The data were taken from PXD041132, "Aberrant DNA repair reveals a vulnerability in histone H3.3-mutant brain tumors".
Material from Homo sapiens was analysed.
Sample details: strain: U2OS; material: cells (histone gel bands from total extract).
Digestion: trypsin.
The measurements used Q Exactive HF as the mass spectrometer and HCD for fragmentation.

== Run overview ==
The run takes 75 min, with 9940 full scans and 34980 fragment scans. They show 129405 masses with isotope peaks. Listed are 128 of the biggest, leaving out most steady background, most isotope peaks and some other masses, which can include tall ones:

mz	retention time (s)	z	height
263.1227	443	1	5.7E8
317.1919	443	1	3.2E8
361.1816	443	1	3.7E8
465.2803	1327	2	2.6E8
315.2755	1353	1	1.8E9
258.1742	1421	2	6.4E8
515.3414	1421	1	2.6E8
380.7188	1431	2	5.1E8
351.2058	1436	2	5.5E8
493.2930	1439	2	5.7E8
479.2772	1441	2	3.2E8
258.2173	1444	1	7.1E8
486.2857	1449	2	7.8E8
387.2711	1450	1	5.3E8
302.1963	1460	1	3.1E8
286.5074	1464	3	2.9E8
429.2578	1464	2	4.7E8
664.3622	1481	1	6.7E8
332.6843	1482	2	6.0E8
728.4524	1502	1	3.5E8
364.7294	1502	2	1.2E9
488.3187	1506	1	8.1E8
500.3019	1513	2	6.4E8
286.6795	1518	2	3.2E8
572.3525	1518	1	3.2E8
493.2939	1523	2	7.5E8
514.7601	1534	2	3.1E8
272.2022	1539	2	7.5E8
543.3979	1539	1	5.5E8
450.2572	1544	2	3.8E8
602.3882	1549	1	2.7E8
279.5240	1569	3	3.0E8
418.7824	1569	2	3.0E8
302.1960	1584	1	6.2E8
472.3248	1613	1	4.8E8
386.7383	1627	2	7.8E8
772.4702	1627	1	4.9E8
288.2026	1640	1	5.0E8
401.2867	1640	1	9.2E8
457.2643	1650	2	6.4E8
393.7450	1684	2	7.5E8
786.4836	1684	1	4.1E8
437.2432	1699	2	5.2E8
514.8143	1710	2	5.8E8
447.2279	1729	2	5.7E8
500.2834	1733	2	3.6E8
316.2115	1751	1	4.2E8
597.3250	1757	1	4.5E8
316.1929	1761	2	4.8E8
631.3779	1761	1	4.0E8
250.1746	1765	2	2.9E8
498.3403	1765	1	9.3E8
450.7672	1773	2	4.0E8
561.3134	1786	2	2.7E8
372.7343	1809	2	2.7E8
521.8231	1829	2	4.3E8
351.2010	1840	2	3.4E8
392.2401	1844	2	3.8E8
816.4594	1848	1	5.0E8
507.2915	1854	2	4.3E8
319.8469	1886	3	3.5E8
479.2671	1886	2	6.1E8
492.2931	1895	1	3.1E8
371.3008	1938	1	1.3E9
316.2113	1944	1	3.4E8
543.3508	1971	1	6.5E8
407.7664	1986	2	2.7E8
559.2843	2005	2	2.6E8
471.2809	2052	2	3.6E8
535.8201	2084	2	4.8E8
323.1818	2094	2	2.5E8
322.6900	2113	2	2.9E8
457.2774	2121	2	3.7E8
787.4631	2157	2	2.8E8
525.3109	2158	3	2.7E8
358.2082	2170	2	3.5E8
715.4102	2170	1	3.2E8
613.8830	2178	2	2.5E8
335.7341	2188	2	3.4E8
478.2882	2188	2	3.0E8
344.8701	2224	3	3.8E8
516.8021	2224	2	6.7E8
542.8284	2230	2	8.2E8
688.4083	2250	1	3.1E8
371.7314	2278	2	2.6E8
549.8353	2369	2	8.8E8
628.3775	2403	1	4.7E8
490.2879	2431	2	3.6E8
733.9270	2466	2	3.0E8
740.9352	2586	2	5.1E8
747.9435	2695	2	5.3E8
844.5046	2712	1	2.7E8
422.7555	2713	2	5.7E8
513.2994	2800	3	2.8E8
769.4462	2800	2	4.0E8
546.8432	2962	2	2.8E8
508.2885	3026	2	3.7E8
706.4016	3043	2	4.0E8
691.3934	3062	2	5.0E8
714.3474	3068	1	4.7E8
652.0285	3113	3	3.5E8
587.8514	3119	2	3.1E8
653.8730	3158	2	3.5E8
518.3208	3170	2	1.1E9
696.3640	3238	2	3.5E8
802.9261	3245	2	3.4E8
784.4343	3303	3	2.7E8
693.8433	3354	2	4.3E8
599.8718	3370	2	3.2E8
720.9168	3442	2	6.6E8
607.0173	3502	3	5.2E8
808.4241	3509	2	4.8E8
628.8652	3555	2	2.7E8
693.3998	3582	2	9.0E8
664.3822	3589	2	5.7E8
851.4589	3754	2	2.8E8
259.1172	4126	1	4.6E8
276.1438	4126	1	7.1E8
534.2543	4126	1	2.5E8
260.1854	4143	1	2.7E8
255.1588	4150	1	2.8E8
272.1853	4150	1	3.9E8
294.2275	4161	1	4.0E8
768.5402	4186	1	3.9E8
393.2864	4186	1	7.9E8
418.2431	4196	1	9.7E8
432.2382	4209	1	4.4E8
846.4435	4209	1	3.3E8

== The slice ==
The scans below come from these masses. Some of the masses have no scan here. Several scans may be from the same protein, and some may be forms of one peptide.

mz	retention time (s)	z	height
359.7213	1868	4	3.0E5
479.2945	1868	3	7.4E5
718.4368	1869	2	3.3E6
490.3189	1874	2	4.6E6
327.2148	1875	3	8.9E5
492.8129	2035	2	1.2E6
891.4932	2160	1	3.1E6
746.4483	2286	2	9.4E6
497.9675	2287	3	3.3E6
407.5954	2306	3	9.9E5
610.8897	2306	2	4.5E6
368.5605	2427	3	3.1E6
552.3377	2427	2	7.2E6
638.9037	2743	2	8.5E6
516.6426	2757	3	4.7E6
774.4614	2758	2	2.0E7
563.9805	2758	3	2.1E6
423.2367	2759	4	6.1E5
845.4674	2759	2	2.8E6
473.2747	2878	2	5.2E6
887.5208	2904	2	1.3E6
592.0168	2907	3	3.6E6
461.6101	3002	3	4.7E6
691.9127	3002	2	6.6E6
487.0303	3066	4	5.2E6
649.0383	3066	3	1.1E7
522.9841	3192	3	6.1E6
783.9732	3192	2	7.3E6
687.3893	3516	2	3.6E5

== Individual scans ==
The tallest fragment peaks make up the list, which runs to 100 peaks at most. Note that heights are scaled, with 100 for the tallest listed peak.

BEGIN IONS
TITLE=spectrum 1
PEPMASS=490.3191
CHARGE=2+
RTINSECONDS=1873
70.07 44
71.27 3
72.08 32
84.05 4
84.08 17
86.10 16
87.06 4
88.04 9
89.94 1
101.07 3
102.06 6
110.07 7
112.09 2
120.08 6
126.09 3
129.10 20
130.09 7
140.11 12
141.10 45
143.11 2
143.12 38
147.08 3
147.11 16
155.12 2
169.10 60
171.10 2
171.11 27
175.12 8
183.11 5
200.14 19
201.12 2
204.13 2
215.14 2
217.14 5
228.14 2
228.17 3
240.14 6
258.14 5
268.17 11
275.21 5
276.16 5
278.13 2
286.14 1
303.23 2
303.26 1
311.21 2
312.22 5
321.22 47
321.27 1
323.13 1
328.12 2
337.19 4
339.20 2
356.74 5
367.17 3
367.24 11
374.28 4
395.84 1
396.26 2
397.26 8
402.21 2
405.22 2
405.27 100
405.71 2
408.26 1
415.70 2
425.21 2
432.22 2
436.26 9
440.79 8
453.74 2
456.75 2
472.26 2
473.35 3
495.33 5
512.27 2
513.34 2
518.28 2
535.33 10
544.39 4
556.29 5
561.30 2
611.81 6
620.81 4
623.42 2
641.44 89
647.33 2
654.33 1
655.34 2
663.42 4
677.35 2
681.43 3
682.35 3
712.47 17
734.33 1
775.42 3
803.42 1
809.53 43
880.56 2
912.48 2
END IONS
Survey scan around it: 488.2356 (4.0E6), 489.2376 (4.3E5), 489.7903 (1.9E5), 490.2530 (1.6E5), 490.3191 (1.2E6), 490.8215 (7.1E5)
Leading candidate: VAPAPAVVKK
Certainty: very high
Could also be: -
Peak identities:
y1	147.11
y2	275.21
y3	374.28
y4	473.35
y5	544.39
y6	641.44
y6 2+	321.22
y7	712.47
y7 2+	356.74
y8	809.53
y8 2+	405.27
y9	880.56
y9 2+	440.79
b2	171.11
b3	268.17
b4	339.20
b5	436.26
y1-H2O	129.10
y1-NH3	130.09
b9-H2O 2+	408.26
a2	143.12
a4	311.21
internal AP-CO	141.10
internal AP	169.10
internal VK	228.17
internal APA	240.14
internal APAP	337.19
internal PAVV	367.24
internal PAVVK	495.33
internal PAPAVV	535.33
P immonium	70.07
V immonium	72.08
K-NH3 immonium	84.08

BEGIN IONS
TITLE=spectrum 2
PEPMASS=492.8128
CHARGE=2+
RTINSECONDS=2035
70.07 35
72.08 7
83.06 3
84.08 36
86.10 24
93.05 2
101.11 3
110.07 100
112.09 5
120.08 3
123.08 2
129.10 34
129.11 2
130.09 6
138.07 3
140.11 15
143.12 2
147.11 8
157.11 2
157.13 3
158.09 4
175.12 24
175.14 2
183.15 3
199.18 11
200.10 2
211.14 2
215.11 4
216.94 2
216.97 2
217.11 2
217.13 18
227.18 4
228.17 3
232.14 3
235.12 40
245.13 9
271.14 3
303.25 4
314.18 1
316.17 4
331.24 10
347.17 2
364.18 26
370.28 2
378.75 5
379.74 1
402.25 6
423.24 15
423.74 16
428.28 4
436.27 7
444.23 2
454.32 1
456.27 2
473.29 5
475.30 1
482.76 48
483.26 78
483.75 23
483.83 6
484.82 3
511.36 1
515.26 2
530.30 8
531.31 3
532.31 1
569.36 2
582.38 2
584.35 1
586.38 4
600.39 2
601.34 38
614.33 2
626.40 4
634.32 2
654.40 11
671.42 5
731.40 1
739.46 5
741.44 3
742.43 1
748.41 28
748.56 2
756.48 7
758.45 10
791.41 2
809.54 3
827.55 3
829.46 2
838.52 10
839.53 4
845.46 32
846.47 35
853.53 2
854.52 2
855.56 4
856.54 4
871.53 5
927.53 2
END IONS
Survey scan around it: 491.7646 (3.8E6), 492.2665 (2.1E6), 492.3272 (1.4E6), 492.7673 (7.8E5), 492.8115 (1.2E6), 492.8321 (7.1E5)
Leading candidate: LLARAEK[Propionyl]K
Certainty: low
Could also be: -
Peak identities:
y1	147.11
y2	331.24
y4	531.31
y6	758.45
y6 2+	379.74
y7	871.53
y7 2+	436.27
b2	227.18
b4	454.32
b6	654.40
b7	838.52
y1-H2O	129.10
y1-NH3	130.09
y7-H2O	853.53
y7-NH3	854.52
a2	199.18
a6	626.40
K-NH3 immonium	84.08
L/I immonium	86.10
K immonium	101.11
R-NH3 immonium	112.09
R immonium	129.11

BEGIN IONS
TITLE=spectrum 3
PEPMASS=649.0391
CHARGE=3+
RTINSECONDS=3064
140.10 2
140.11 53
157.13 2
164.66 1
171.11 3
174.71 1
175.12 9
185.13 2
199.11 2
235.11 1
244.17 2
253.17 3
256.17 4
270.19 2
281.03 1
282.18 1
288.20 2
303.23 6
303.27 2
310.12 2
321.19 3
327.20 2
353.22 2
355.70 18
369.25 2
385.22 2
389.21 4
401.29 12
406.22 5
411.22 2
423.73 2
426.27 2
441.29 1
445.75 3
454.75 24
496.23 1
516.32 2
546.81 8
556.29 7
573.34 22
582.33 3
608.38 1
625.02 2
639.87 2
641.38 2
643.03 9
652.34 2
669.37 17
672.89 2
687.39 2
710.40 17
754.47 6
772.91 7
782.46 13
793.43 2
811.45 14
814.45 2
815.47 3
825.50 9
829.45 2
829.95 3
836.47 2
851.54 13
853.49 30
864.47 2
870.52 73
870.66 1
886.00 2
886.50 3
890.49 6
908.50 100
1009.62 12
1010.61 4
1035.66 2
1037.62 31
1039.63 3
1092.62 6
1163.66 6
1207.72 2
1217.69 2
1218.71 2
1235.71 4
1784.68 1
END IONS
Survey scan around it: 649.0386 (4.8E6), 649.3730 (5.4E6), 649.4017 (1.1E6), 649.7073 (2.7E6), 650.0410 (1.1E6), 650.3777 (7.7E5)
Leading candidate: LRDNGLLAK[Propionyl]PTHGDIIR
Certainty: high
Could also be: -
Peak identities:
y1	175.12
y2	288.20
y3	401.29
y4	516.32
y5	573.34
y6	710.40
y6 2+	355.70
y7	811.45
y7 2+	406.22
y8	908.50
y8 2+	454.75
y9	1092.62
y9 2+	546.81
y10	1163.66
y10 2+	582.33
b2	270.19
b3	385.22
b5	556.29
b6	669.37
b7	782.46
b8	853.49
b9	1037.62
b11	1235.71
b14 2+	772.91
b15 2+	829.45
b16 2+	886.00
y7-H2O	793.43
y8-H2O	890.49
y8-H2O 2+	445.75
y15-NH3 2+	829.95
b2-NH3	253.17
b6-NH3	652.34
b8-NH3	836.47
b11-H2O	1217.69
a6	641.38
a8	825.50
a9	1009.62
a11	1207.72
p-H2O 3+	643.03
internal LA-CO	157.13
internal GL	171.11
internal LA	185.13
internal PT	199.11
internal AK[Propionyl]	256.17
internal K[Propionyl]P	282.18
internal HGD	310.12
internal AK[Propionyl]P	353.22
internal LAK[Propionyl]	369.25
b16 2+ isotope	886.50

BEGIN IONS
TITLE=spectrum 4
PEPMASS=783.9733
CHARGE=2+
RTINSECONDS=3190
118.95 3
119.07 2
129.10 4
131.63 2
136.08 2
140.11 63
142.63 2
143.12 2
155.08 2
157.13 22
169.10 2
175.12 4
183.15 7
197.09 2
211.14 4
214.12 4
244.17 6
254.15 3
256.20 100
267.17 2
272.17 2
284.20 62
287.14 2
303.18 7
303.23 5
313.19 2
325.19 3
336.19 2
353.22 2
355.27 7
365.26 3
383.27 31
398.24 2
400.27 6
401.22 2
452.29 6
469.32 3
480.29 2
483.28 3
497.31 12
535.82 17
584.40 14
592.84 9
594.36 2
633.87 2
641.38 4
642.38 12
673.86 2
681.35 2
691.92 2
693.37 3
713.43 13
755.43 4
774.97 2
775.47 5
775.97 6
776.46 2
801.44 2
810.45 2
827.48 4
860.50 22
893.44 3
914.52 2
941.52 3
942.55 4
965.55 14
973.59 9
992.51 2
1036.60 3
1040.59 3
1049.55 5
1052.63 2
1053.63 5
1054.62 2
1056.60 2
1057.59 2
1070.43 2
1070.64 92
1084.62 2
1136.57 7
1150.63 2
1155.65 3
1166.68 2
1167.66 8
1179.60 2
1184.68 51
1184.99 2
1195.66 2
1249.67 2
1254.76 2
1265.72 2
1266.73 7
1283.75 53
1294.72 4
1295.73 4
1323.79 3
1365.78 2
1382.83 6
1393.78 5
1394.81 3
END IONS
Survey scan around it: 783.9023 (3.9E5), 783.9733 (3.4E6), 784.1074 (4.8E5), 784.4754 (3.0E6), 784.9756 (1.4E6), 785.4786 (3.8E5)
Leading candidate: K[Propionyl]VVNPLFEK[Propionyl]RPK
Certainty: high
Could also be: -
Peak identities:
y2	244.17
y3	400.27
y4	584.40
y5	713.43
y6	860.50
y7	973.59
y8	1070.64
y8 2+	535.82
y9	1184.68
y9 2+	592.84
y10	1283.75
y10 2+	642.38
y11	1382.83
y11 2+	691.92
b2	284.20
b3	383.27
b4	497.31
b5	594.36
b10	1323.79
y1-H2O	129.10
y8-H2O	1052.63
y9-H2O	1166.68
y10-NH3	1266.73
y10-NH3 2+	633.87
y11-NH3	1365.78
b2-NH3	267.17
b3-H2O	365.26
b4-NH3	480.29
b8-H2O	965.55
b8-H2O 2+	483.28
a1	157.13
a2	256.20
a3	355.27
a4	469.32
p-H2O 2+	774.97
internal PL-CO	183.15
internal PL	211.14
internal VN	214.12
internal VVN	313.19
internal NPL	325.19
internal PLFEK[Propionyl]R	827.48

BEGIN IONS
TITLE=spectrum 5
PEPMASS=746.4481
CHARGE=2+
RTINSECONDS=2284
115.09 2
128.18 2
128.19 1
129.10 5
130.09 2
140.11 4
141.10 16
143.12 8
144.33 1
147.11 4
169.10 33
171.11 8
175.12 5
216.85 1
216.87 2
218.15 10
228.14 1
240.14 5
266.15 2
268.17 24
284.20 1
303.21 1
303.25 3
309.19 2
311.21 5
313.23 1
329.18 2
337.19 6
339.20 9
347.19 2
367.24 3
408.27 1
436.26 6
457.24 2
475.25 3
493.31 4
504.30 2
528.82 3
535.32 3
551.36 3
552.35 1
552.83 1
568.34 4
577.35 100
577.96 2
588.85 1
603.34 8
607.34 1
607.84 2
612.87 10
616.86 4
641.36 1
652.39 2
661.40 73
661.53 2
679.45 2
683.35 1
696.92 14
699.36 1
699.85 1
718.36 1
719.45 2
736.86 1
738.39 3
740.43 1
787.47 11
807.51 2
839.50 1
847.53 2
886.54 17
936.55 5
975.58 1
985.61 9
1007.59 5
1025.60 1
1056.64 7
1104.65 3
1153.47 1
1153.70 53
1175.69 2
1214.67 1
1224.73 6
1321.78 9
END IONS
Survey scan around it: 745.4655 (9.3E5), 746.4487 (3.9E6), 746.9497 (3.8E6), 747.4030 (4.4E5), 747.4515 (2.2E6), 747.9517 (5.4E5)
Relative to scan 1, this peptide measures about 512.26 Da heavier. The peaks in common include that scan's b2, b3, b4, b5 and y1. Moved by the same mass: scan 1's y2 to 787.47 (y6 here), y3 to 886.54 (y7 here), y4 to 985.61 (y8 here), y5 to 1056.64 (y9 here), y6 to 1153.70 (y10 here).
Leading candidate: VAPAPAVVK[Propionyl]KQEAK
Certainty: high
Could also be: -
Peak identities:
y1	147.11
y2	218.15
y3	347.19
y4	475.25
y5	603.34
y6	787.47
y7	886.54
y8	985.61
y8 2+	493.31
y9	1056.64
y9 2+	528.82
y10	1153.70
y10 2+	577.35
y11	1224.73
y11 2+	612.87
y12	1321.78
y12 2+	661.40
y13 2+	696.92
b2	171.11
b3	268.17
b4	339.20
b5	436.26
y1-H2O	129.10
y1-NH3	130.09
y3-H2O	329.18
y4-H2O	457.24
y10-H2O 2+	568.34
y12-H2O 2+	652.39
a2	143.12
a4	311.21
internal AP-CO	141.10
internal AP	169.10
internal APA	240.14
internal PAP	266.15
internal VK[Propionyl]	284.20
internal K[Propionyl]K	313.23
internal APAP	337.19
internal PAVV	367.24
internal PAPAVV	535.32
internal PAVVK[Propionyl]	551.36
internal PAVVK[Propionyl]K	679.45

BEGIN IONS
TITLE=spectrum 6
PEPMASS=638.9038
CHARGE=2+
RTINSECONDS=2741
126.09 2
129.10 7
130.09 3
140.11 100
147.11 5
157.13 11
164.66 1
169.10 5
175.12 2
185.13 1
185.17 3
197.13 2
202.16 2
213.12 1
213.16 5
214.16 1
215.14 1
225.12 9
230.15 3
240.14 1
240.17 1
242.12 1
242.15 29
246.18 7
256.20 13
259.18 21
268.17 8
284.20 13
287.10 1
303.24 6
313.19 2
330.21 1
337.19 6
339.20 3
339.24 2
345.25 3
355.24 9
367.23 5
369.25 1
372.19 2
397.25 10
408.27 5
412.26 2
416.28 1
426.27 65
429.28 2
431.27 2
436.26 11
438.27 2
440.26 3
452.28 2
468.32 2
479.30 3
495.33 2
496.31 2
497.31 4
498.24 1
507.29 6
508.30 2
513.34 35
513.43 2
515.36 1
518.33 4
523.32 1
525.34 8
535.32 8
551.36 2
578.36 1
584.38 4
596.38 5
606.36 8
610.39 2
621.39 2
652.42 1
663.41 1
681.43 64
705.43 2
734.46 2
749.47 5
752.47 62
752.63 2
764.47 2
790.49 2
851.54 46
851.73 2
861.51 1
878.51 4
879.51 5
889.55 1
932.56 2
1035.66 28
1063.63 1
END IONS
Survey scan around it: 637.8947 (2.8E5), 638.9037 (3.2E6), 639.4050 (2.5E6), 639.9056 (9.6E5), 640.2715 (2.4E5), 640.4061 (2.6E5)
Leading candidate: GK[Propionyl]K[Propionyl]VAPAPAVVK
Certainty: high
Could also be: -
Peak identities:
y1	147.11
y2	246.18
y3	345.25
y4	416.28
y5	513.34
y6	584.38
y7	681.43
y8	752.47
y9	851.54
y10	1035.66
y10 2+	518.33
y11 2+	610.39
b2	242.15
b3	426.27
b4	525.34
b5	596.38
b7	764.47
b8 2+	431.27
b9	932.56
y1-H2O	129.10
y1-NH3	130.09
y5-NH3	496.31
b2-NH3	225.12
b5-H2O	578.36
a2	214.16
internal AP	169.10
internal APA	240.14
internal K[Propionyl]V-CO	256.20
internal VAP	268.17
internal K[Propionyl]V	284.20
internal APAP	337.19
internal VAPA	339.20
internal K[Propionyl]VA	355.24
internal PAVV	367.23
internal K[Propionyl]K[Propionyl]	369.25
internal PAPAV	436.26
internal K[Propionyl]K[Propionyl]V	468.32
internal PAPAVV	535.32

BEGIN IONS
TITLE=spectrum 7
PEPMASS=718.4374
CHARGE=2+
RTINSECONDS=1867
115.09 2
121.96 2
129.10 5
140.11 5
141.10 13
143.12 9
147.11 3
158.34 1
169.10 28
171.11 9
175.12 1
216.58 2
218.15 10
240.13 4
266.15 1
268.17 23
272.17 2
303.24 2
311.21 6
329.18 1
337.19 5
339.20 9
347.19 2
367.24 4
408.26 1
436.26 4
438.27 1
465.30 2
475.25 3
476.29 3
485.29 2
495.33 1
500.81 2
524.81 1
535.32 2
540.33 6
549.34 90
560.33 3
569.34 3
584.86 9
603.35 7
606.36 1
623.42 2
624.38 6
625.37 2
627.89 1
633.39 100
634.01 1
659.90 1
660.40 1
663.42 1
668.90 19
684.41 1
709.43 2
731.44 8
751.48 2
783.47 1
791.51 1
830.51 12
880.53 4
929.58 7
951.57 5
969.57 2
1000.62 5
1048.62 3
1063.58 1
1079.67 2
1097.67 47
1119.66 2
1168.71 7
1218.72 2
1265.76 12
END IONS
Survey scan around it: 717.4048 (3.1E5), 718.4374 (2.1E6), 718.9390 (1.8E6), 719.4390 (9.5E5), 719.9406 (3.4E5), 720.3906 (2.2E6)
Against scan 5, the neutral mass is about 56.02 Da lighter. The peaks in common include that scan's b3, b4, b5, y1, y2, y3, y4 and y5. Shifted by that mass, divided by the ion's charge: scan 5's y6 to 731.44, y7 to 830.51, y8 to 929.58, y8 2+ to 465.30, y9 to 1000.62.
Leading candidate: VAPAPAVVKKQEAK
Certainty: very high
Could also be: -
Peak identities:
y1	147.11
y2	218.15
y3	347.19
y4	475.25
y5	603.35
y6	731.44
y7	830.51
y8	929.58
y8 2+	465.30
y9	1000.62
y9 2+	500.81
y10	1097.67
y10 2+	549.34
y11	1168.71
y11 2+	584.86
y12	1265.76
y12 2+	633.39
y13 2+	668.90
b2	171.11
b3	268.17
b4	339.20
b5	436.26
b7	606.36
b12	1218.72
y1-H2O	129.10
y3-H2O	329.18
y10-H2O	1079.67
y10-H2O 2+	540.33
y12-H2O 2+	624.38
y13-H2O 2+	659.90
y13-NH3 2+	660.40
b9-H2O 2+	408.26
a2	143.12
a4	311.21
p-H2O 2+	709.43
internal AP-CO	141.10
internal AP	169.10
internal APA	240.13
internal PAP	266.15
internal APAP	337.19
internal PAVV	367.24
internal PAVVK	495.33
internal PAPAVV	535.32
internal PAVVKK	623.42

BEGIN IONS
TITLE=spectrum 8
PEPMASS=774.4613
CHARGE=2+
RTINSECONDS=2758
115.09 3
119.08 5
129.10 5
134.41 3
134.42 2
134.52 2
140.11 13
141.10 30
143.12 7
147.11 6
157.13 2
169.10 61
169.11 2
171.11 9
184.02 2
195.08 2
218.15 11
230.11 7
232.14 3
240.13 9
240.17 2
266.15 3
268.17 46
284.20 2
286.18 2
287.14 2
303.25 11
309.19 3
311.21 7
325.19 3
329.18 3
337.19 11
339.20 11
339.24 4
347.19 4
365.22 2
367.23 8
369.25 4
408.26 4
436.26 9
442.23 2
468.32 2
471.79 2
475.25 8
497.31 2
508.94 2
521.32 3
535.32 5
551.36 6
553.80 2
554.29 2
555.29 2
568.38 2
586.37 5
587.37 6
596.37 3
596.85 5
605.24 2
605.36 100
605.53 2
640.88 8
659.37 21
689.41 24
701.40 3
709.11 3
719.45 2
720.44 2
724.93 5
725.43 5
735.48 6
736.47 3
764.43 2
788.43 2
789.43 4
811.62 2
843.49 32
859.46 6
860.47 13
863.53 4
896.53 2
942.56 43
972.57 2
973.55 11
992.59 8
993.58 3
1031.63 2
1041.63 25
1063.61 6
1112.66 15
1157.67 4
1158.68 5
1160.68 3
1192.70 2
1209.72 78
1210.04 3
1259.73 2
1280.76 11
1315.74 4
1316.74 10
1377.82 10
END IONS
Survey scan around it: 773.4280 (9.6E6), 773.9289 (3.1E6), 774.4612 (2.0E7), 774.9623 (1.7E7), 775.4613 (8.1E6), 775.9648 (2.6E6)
Compared with scan 5, the neutral mass is about 56.03 Da heavier. Shared peaks include scan 5's b2, b3, b4, b5, y1, y2, y3 and y4. Moved by the same mass, divided by the ion's charge: that scan's y5 to 659.37, y6 to 843.49, y7 to 942.56, y8 to 1041.63, y8 2+ to 521.32.
Leading candidate: VAPAPAVVK[Propionyl]K[Propionyl]QEAK
Certainty: high
Could also be: -
Peak identities:
y1	147.11
y2	218.15
y3	347.19
y4	475.25
y5	659.37
y6	843.49
y7	942.56
y7 2+	471.79
y8	1041.63
y8 2+	521.32
y9	1112.66
y10	1209.72
y10 2+	605.36
y11	1280.76
y11 2+	640.88
y12	1377.82
y12 2+	689.41
y13 2+	724.93
b2	171.11
b3	268.17
b4	339.20
b5	436.26
y1-H2O	129.10
y3-H2O	329.18
y10-NH3	1192.70
y10-NH3 2+	596.85
a2	143.12
a3	240.17
a4	311.21
a5	408.26
internal AP-CO	141.10
internal AP	169.10
internal APA	240.13
internal PAP	266.15
internal VK[Propionyl]	284.20
internal APAP	337.19
internal PAVV	367.23
internal K[Propionyl]K[Propionyl]	369.25
internal VK[Propionyl]K[Propionyl]	468.32
internal K[Propionyl]K[Propionyl]Q	497.31
internal PAPAVV	535.32
internal PAVVK[Propionyl]	551.36
y13 2+ isotope	725.43

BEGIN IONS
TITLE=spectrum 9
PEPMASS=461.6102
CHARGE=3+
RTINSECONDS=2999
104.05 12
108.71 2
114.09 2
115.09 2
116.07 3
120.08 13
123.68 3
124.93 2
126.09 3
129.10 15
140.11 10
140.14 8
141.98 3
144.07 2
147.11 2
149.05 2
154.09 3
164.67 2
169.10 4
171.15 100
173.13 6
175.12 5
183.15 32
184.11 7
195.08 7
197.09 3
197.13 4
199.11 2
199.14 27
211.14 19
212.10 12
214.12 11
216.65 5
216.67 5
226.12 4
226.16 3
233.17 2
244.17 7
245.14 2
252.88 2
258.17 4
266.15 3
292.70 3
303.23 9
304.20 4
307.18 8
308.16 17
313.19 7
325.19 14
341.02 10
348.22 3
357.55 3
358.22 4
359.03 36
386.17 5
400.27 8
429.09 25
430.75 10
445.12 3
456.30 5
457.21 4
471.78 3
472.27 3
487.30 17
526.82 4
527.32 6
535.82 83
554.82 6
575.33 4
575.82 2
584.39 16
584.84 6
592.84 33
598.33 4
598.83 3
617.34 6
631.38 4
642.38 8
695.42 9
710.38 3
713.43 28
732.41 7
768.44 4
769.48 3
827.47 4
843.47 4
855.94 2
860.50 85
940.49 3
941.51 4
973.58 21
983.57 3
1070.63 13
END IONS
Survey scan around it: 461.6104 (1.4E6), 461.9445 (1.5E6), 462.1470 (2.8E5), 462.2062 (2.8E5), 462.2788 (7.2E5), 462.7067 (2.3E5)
Compared with scan 4, this peptide measures about 184.12 Da lighter. Recurring here: that scan's y4, y5, y6, y7, y8, y8 2+, y9 2+ and y10 2+. Moved by the same mass: that scan's b3 to 199.14 (b2 here), b4 to 313.19 (b3 here).
Leading candidate: VVNPLFEK[Propionyl]RPK
Certainty: high
Could also be: -
Peak identities:
y1	147.11
y2	244.17
y3	400.27
y4	584.39
y4 2+	292.70
y5	713.43
y6	860.50
y6 2+	430.75
y7	973.58
y7 2+	487.30
y8	1070.63
y8 2+	535.82
y8 3+	357.55
y9 2+	592.84
y10 2+	642.38
b2	199.14
b3	313.19
y1-H2O	129.10
y2-H2O	226.16
y5-H2O	695.42
y5-H2O 2+	348.22
y6-NH3	843.47
y8-H2O 2+	526.82
a2	171.15
internal PL-CO	183.15
internal NP-CO	184.11
internal PL	211.14
internal NP	212.10
internal VN	214.12
internal NPL	325.19
internal PLF	358.22
internal FEK[Propionyl]R	617.34
F immonium	120.08

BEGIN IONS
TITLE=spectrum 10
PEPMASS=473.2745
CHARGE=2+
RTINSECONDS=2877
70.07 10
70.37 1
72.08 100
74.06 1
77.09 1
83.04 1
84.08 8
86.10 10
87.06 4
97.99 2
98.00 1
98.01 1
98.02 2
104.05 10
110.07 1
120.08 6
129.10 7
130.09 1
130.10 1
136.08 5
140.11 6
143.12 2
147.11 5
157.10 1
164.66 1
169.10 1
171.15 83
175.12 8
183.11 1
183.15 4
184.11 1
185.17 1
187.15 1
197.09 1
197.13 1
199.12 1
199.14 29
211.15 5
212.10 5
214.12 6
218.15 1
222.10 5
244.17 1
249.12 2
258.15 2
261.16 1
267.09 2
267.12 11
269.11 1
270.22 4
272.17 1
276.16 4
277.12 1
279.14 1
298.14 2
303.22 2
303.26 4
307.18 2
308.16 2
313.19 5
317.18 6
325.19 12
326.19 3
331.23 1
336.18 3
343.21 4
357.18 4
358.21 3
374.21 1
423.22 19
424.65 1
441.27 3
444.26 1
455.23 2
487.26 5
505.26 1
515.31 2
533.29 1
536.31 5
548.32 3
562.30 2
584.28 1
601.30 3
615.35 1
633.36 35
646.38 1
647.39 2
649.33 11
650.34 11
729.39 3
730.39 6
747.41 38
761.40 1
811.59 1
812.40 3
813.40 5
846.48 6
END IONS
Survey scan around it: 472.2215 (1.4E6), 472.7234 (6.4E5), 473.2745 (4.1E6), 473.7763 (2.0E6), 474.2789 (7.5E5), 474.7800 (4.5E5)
Against scan 9, the neutral mass is about 437.27 Da lighter. The peaks in common include scan 9's b2, b3 and y1. Shifted by that mass, divided by the ion's charge: scan 9's y5 to 276.16 (y2 here), y6 to 423.22 (y3 here), y7 to 536.31 (y4 here), y8 to 633.36 (y5 here), y8 2+ to 317.18 (y5 2+ here).
Leading candidate: VVNPLFEK
Certainty: very high
Could also be: -
Peak identities:
y1	147.11
y2	276.16
y3	423.22
y4	536.31
y5	633.36
y5 2+	317.18
y6	747.41
y6 2+	374.21
y7	846.48
b2	199.14
b3	313.19
y1-H2O	129.10
y1-NH3	130.09
y2-H2O	258.15
y5-H2O	615.35
y6-H2O	729.39
a2	171.15
internal PL-CO	183.15
internal NP-CO	184.11
internal PL	211.15
internal NP	212.10
internal VN	214.12
internal FE-CO	249.12
internal LF	261.16
internal FE	277.12
internal NPL	325.19
internal PLF	358.21
internal PLFE	487.26
P immonium	70.07
V immonium	72.08
K-NH3 immonium	84.08
L/I immonium	86.10
N immonium	87.06
F immonium	120.08

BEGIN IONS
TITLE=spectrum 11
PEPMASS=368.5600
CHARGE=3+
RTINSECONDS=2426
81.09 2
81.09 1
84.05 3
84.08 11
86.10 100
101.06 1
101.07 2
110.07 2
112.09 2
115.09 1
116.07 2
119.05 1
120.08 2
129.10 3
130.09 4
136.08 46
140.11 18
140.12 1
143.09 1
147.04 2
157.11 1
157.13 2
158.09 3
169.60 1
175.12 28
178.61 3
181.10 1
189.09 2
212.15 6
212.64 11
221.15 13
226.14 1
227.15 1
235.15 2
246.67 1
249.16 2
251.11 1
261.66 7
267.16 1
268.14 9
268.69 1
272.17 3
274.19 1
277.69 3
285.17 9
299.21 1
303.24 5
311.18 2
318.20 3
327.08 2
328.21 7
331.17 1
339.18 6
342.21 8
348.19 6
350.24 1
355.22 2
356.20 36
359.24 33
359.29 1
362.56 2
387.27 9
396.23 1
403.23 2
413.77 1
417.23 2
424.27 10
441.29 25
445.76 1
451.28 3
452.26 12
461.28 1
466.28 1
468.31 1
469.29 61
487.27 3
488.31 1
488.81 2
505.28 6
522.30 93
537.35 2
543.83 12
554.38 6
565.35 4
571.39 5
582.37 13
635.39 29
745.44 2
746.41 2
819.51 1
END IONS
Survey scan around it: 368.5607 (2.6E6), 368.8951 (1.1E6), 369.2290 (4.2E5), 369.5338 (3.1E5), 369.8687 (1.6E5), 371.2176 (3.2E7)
Leading candidate: QRAILYK[Propionyl]R
Certainty: high
Could also be: -
Peak identities:
y1	175.12
y2	359.24
y3	522.30
y3 2+	261.66
y4	635.39
y4 2+	318.20
y6	819.51
y7 2+	488.31
b2	285.17
b2 2+	143.09
b3	356.20
b3 2+	178.61
b4	469.29
b4 2+	235.15
b5	582.37
b6	745.44
y1-H2O	157.11
y1-NH3	158.09
y2-NH3	342.21
y3-NH3	505.28
b2-H2O	267.16
b2-NH3	268.14
b3-NH3	339.18
b3-H2O 2+	169.60
b4-H2O	451.28
b4-NH3	452.26
b4-H2O 2+	226.14
b5-NH3	565.35
a1	101.07
a3	328.21
a4	441.29
a5	554.38
p-H2O 3+	362.56
internal YK[Propionyl]	348.19
internal LYK[Propionyl]	461.28
Q-NH3 immonium	84.05
L/I immonium	86.10
R-NH3 immonium	112.09
Y immonium	136.08
y7 2+ isotope	488.81

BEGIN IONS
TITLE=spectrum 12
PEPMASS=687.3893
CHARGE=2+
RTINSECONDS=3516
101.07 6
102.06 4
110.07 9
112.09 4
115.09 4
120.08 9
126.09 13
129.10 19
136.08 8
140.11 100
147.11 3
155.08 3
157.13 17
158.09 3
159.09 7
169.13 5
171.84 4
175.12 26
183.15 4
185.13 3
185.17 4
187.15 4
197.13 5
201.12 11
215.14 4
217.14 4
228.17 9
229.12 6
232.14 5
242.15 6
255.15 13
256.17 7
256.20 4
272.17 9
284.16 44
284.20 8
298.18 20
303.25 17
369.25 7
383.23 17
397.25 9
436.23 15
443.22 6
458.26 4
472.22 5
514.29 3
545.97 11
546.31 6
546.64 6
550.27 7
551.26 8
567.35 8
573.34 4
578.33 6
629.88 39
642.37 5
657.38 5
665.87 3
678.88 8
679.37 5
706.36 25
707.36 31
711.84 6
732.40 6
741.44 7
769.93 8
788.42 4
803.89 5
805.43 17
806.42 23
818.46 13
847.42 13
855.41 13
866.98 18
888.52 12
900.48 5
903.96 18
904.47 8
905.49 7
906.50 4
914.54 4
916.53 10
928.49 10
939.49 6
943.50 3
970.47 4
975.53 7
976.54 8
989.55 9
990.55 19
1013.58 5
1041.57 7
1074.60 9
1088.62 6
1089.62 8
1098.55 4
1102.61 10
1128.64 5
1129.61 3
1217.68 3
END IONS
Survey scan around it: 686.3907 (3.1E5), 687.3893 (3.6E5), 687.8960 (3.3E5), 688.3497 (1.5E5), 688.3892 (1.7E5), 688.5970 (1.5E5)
Leading candidate: DLTRFVK[Propionyl]WPR
Certainty: high
Could also be: -
Peak identities:
y1	175.12
y2	272.17
y3	458.26
y4	642.37
y5	741.44
y6	888.52
y8 2+	573.34
y9 2+	629.88
b2	229.12
b6	732.40
b7	916.53
b8	1102.61
y1-NH3	158.09
y2-NH3	255.15
y8-NH3	1128.64
a2	201.12
p-NH3 2+	678.88
R-NH3 immonium	112.09
F immonium	120.08
W immonium	159.09

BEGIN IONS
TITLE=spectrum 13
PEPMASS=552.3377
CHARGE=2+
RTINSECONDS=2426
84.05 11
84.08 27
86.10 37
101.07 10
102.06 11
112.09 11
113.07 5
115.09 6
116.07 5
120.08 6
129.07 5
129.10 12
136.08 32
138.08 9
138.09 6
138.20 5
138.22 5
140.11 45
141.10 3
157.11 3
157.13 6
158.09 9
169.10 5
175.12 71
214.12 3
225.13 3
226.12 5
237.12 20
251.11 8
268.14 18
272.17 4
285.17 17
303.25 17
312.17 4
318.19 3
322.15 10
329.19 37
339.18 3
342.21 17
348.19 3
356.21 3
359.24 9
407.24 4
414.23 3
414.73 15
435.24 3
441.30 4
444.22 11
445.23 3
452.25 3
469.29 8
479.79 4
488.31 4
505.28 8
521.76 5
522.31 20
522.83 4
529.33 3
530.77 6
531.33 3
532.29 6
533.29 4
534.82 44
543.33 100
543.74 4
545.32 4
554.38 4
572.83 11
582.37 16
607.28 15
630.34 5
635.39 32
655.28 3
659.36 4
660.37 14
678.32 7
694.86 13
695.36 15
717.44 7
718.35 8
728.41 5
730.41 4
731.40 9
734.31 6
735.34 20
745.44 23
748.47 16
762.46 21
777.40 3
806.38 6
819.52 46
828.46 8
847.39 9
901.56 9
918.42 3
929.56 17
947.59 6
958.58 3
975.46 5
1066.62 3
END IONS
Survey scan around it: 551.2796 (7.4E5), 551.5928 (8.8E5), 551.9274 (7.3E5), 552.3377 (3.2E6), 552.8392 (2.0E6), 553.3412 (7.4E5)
Same neutral mass as scan 11, in a different charge state and at about the same time. The peaks in common include scan 11's b6, y1, y2, y3, y4, y4 2+, y6 and y7 2+.
Leading candidate: QRAILYK[Propionyl]R
Certainty: high
Could also be: -
Peak identities:
y1	175.12
y2	359.24
y3	522.31
y4	635.39
y4 2+	318.19
y5	748.47
y6	819.52
y7 2+	488.31
b2	285.17
b3	356.21
b4	469.29
b5	582.37
b6	745.44
b7	929.56
y1-H2O	157.11
y1-NH3	158.09
y2-NH3	342.21
y3-NH3	505.28
y7-NH3	958.58
y7-NH3 2+	479.79
b2-NH3	268.14
b3-NH3	339.18
b6-NH3	728.41
a1	101.07
a4	441.30
a5	554.38
a6	717.44
a7	901.56
p-H2O 2+	543.33
internal YK[Propionyl]	348.19
Q-NH3 immonium	84.05
L/I immonium	86.10
R-NH3 immonium	112.09
Y immonium	136.08

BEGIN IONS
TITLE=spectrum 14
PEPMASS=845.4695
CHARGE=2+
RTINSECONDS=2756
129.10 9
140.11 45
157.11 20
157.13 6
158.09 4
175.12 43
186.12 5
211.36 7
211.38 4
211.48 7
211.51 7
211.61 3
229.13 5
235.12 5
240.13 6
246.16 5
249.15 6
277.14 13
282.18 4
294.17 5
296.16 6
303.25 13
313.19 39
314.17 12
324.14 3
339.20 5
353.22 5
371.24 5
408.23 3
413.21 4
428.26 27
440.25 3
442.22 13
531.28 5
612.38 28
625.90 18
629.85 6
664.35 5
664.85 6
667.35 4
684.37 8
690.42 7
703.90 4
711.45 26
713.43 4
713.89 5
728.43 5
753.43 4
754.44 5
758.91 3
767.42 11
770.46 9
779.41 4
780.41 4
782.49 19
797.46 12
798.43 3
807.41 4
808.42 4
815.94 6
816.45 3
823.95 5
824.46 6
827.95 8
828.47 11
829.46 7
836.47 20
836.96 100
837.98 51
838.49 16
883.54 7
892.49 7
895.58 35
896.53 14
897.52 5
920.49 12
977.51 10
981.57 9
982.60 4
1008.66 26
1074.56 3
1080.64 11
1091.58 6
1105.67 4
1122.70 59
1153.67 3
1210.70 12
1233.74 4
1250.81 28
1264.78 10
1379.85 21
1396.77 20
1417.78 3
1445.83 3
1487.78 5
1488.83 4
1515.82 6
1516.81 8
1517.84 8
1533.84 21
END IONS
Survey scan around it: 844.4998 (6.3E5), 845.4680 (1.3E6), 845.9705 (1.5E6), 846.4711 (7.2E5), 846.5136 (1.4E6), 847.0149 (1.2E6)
Leading candidate: RHWGGNVLGPK[Propionyl]SVAR
Certainty: high
Could also be: -
Peak identities:
y1	175.12
y2	246.16
y6	713.43
y7	770.46
y8	883.54
y9	982.60
y11	1153.67
y12	1210.70
y13	1396.77
y14	1533.84
y14 2+	767.42
b2	294.17
b7	807.41
b8	920.49
b9	977.51
b10	1074.56
b11 2+	629.85
b14	1515.82
y1-H2O	157.11
y1-NH3	158.09
y2-NH3	229.13
y7-NH3	753.43
y14-NH3	1516.81
y14-NH3 2+	758.91
b2-NH3	277.14
b12-H2O 2+	664.35
b12-NH3 2+	664.85
b13-H2O 2+	713.89
a8	892.49
p-H2O 2+	836.47
p-NH3 2+	836.96
internal GPK[Propionyl]	339.20

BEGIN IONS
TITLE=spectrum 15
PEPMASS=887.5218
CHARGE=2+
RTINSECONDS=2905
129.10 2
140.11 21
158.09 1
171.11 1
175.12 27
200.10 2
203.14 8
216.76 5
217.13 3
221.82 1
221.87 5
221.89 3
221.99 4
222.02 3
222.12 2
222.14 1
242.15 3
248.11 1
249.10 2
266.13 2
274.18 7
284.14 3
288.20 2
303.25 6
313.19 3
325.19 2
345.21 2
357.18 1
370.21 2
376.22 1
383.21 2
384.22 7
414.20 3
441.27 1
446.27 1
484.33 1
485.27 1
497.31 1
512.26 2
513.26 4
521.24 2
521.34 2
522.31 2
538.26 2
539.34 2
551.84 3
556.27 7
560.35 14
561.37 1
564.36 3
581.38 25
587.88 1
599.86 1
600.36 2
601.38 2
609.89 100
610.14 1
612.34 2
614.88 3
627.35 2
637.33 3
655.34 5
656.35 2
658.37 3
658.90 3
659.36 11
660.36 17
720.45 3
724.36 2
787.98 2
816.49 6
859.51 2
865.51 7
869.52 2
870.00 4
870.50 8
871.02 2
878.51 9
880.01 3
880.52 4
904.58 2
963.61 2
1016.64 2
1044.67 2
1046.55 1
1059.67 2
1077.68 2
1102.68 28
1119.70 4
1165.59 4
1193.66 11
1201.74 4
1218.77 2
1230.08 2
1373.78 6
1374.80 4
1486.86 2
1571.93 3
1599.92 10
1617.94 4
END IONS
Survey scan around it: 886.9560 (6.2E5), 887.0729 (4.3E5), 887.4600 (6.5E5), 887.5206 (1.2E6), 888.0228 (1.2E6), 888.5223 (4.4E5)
Leading candidate: AAGK[Propionyl]GDVPTK[Propionyl]RPPVLR
Certainty: high
Could also be: -
Peak identities:
y1	175.12
y2	288.20
y4	484.33
y5	581.38
y9	1119.70
y9 2+	560.35
y10	1218.77
y10 2+	609.89
y13 2+	787.98
y14 2+	816.49
b3	200.10
b4	384.22
b6	556.27
b7	655.34
b11	1193.66
b15	1599.92
y1-NH3	158.09
y5-NH3	564.36
y6-NH3	720.45
y9-NH3	1102.68
y9-NH3 2+	551.84
y10-NH3	1201.74
y10-NH3 2+	601.38
b6-H2O	538.26
b7-H2O	637.33
a7	627.35
a15	1571.93
p-H2O 2+	878.51
internal GK[Propionyl]	242.15
internal AGK[Propionyl]	313.19
internal K[Propionyl]GD	357.18
internal AGK[Propionyl]G	370.21
internal GK[Propionyl]GD	414.20

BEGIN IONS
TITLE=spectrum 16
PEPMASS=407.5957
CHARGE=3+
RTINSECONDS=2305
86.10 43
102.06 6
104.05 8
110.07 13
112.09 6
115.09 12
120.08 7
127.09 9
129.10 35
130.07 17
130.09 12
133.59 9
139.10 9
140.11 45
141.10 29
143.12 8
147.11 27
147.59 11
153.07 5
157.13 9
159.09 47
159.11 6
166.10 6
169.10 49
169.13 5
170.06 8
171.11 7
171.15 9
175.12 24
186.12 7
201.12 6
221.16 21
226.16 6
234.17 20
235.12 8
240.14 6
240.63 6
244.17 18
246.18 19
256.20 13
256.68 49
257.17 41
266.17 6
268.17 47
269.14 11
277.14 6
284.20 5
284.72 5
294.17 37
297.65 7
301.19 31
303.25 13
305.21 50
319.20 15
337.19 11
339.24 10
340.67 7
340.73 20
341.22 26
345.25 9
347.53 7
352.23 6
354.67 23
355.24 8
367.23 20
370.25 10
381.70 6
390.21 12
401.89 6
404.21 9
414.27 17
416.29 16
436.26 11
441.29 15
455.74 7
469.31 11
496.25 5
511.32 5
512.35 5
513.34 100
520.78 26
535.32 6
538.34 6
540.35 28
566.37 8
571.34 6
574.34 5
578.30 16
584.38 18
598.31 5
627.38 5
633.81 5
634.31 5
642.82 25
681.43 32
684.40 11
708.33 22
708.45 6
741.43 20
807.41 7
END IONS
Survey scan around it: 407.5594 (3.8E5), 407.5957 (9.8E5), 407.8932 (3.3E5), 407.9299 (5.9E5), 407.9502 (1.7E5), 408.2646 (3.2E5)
Relative to scan 6, the neutral mass is about 56.03 Da lighter. Shared peaks include scan 6's y1, y2, y3, y4, y5, y6 and y7. Moved by the same mass: scan 6's b2 to 186.12, b3 to 370.25, b4 to 469.31, b5 to 540.35, b7 to 708.45.
Leading candidate: GKK[Propionyl]VAPAPAVVK
Certainty: high
Could also be: -
Peak identities:
y1	147.11
y2	246.18
y3	345.25
y4	416.29
y5	513.34
y5 2+	257.17
y6	584.38
y7	681.43
y7 2+	341.22
b2	186.12
b3	370.25
b4	469.31
b5	540.35
b6 2+	319.20
b7	708.45
y1-H2O	129.10
y1-NH3	130.09
b2-NH3	169.10
b3-H2O	352.23
b4-H2O 2+	226.16
internal APA	240.14
internal VAP	268.17
internal APAP	337.19
internal K[Propionyl]VA	355.24
internal PAVV	367.23
internal PAPAV	436.26
internal PAPAVV	535.32

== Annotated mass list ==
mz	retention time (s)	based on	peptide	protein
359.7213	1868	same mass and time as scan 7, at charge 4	VAPAPAVVKKQEAK	RPL7A
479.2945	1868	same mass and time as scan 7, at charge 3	VAPAPAVVKKQEAK	RPL7A
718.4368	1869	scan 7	VAPAPAVVKKQEAK	RPL7A
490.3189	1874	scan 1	VAPAPAVVKK	RPL7A
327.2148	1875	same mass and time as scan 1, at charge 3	VAPAPAVVKK	RPL7A
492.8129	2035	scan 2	LLARAEK[Propionyl]K (only a guess)	RPL7A, if the peptide is right
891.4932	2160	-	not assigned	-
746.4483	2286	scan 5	VAPAPAVVK[Propionyl]KQEAK	RPL7A
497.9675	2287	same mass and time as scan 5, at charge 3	VAPAPAVVK[Propionyl]KQEAK	RPL7A
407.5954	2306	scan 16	GKK[Propionyl]VAPAPAVVK	RPL7A
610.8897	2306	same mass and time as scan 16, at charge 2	GKK[Propionyl]VAPAPAVVK	RPL7A
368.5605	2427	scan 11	QRAILYK[Propionyl]R	RPL7A
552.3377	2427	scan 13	QRAILYK[Propionyl]R	RPL7A
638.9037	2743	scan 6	GK[Propionyl]K[Propionyl]VAPAPAVVK	RPL7A
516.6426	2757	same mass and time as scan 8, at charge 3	VAPAPAVVK[Propionyl]K[Propionyl]QEAK	RPL7A
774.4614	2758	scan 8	VAPAPAVVK[Propionyl]K[Propionyl]QEAK	RPL7A
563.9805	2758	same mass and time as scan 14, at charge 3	RHWGGNVLGPK[Propionyl]SVAR	RPL7A
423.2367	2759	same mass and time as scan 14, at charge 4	RHWGGNVLGPK[Propionyl]SVAR	RPL7A
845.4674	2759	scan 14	RHWGGNVLGPK[Propionyl]SVAR	RPL7A
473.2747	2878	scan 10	VVNPLFEK	RPL7A
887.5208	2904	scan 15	AAGK[Propionyl]GDVPTK[Propionyl]RPPVLR	RPL7A
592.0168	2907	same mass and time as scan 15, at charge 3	AAGK[Propionyl]GDVPTK[Propionyl]RPPVLR	RPL7A
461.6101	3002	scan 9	VVNPLFEK[Propionyl]RPK	RPL7A
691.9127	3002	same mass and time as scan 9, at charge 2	VVNPLFEK[Propionyl]RPK	RPL7A
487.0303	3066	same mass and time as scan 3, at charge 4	LRDNGLLAK[Propionyl]PTHGDIIR	OAT
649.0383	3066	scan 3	LRDNGLLAK[Propionyl]PTHGDIIR	OAT
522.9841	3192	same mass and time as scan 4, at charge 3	K[Propionyl]VVNPLFEK[Propionyl]RPK	RPL7A
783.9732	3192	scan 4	K[Propionyl]VVNPLFEK[Propionyl]RPK	RPL7A
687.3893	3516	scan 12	DLTRFVK[Propionyl]WPR	RPL7A

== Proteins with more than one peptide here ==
- Scans 1, 4, 5, 6, 7, 8, 9, 10, 11, 12, 13, 14, 15 and 16: 10 peptides of Large ribosomal subunit protein eL8 (RPL7A, P62424). These scans cover residues 9-37, 50-59, 66-73, 122-137 and 235-249 of its 266 residues. Scan 2 may belong here too.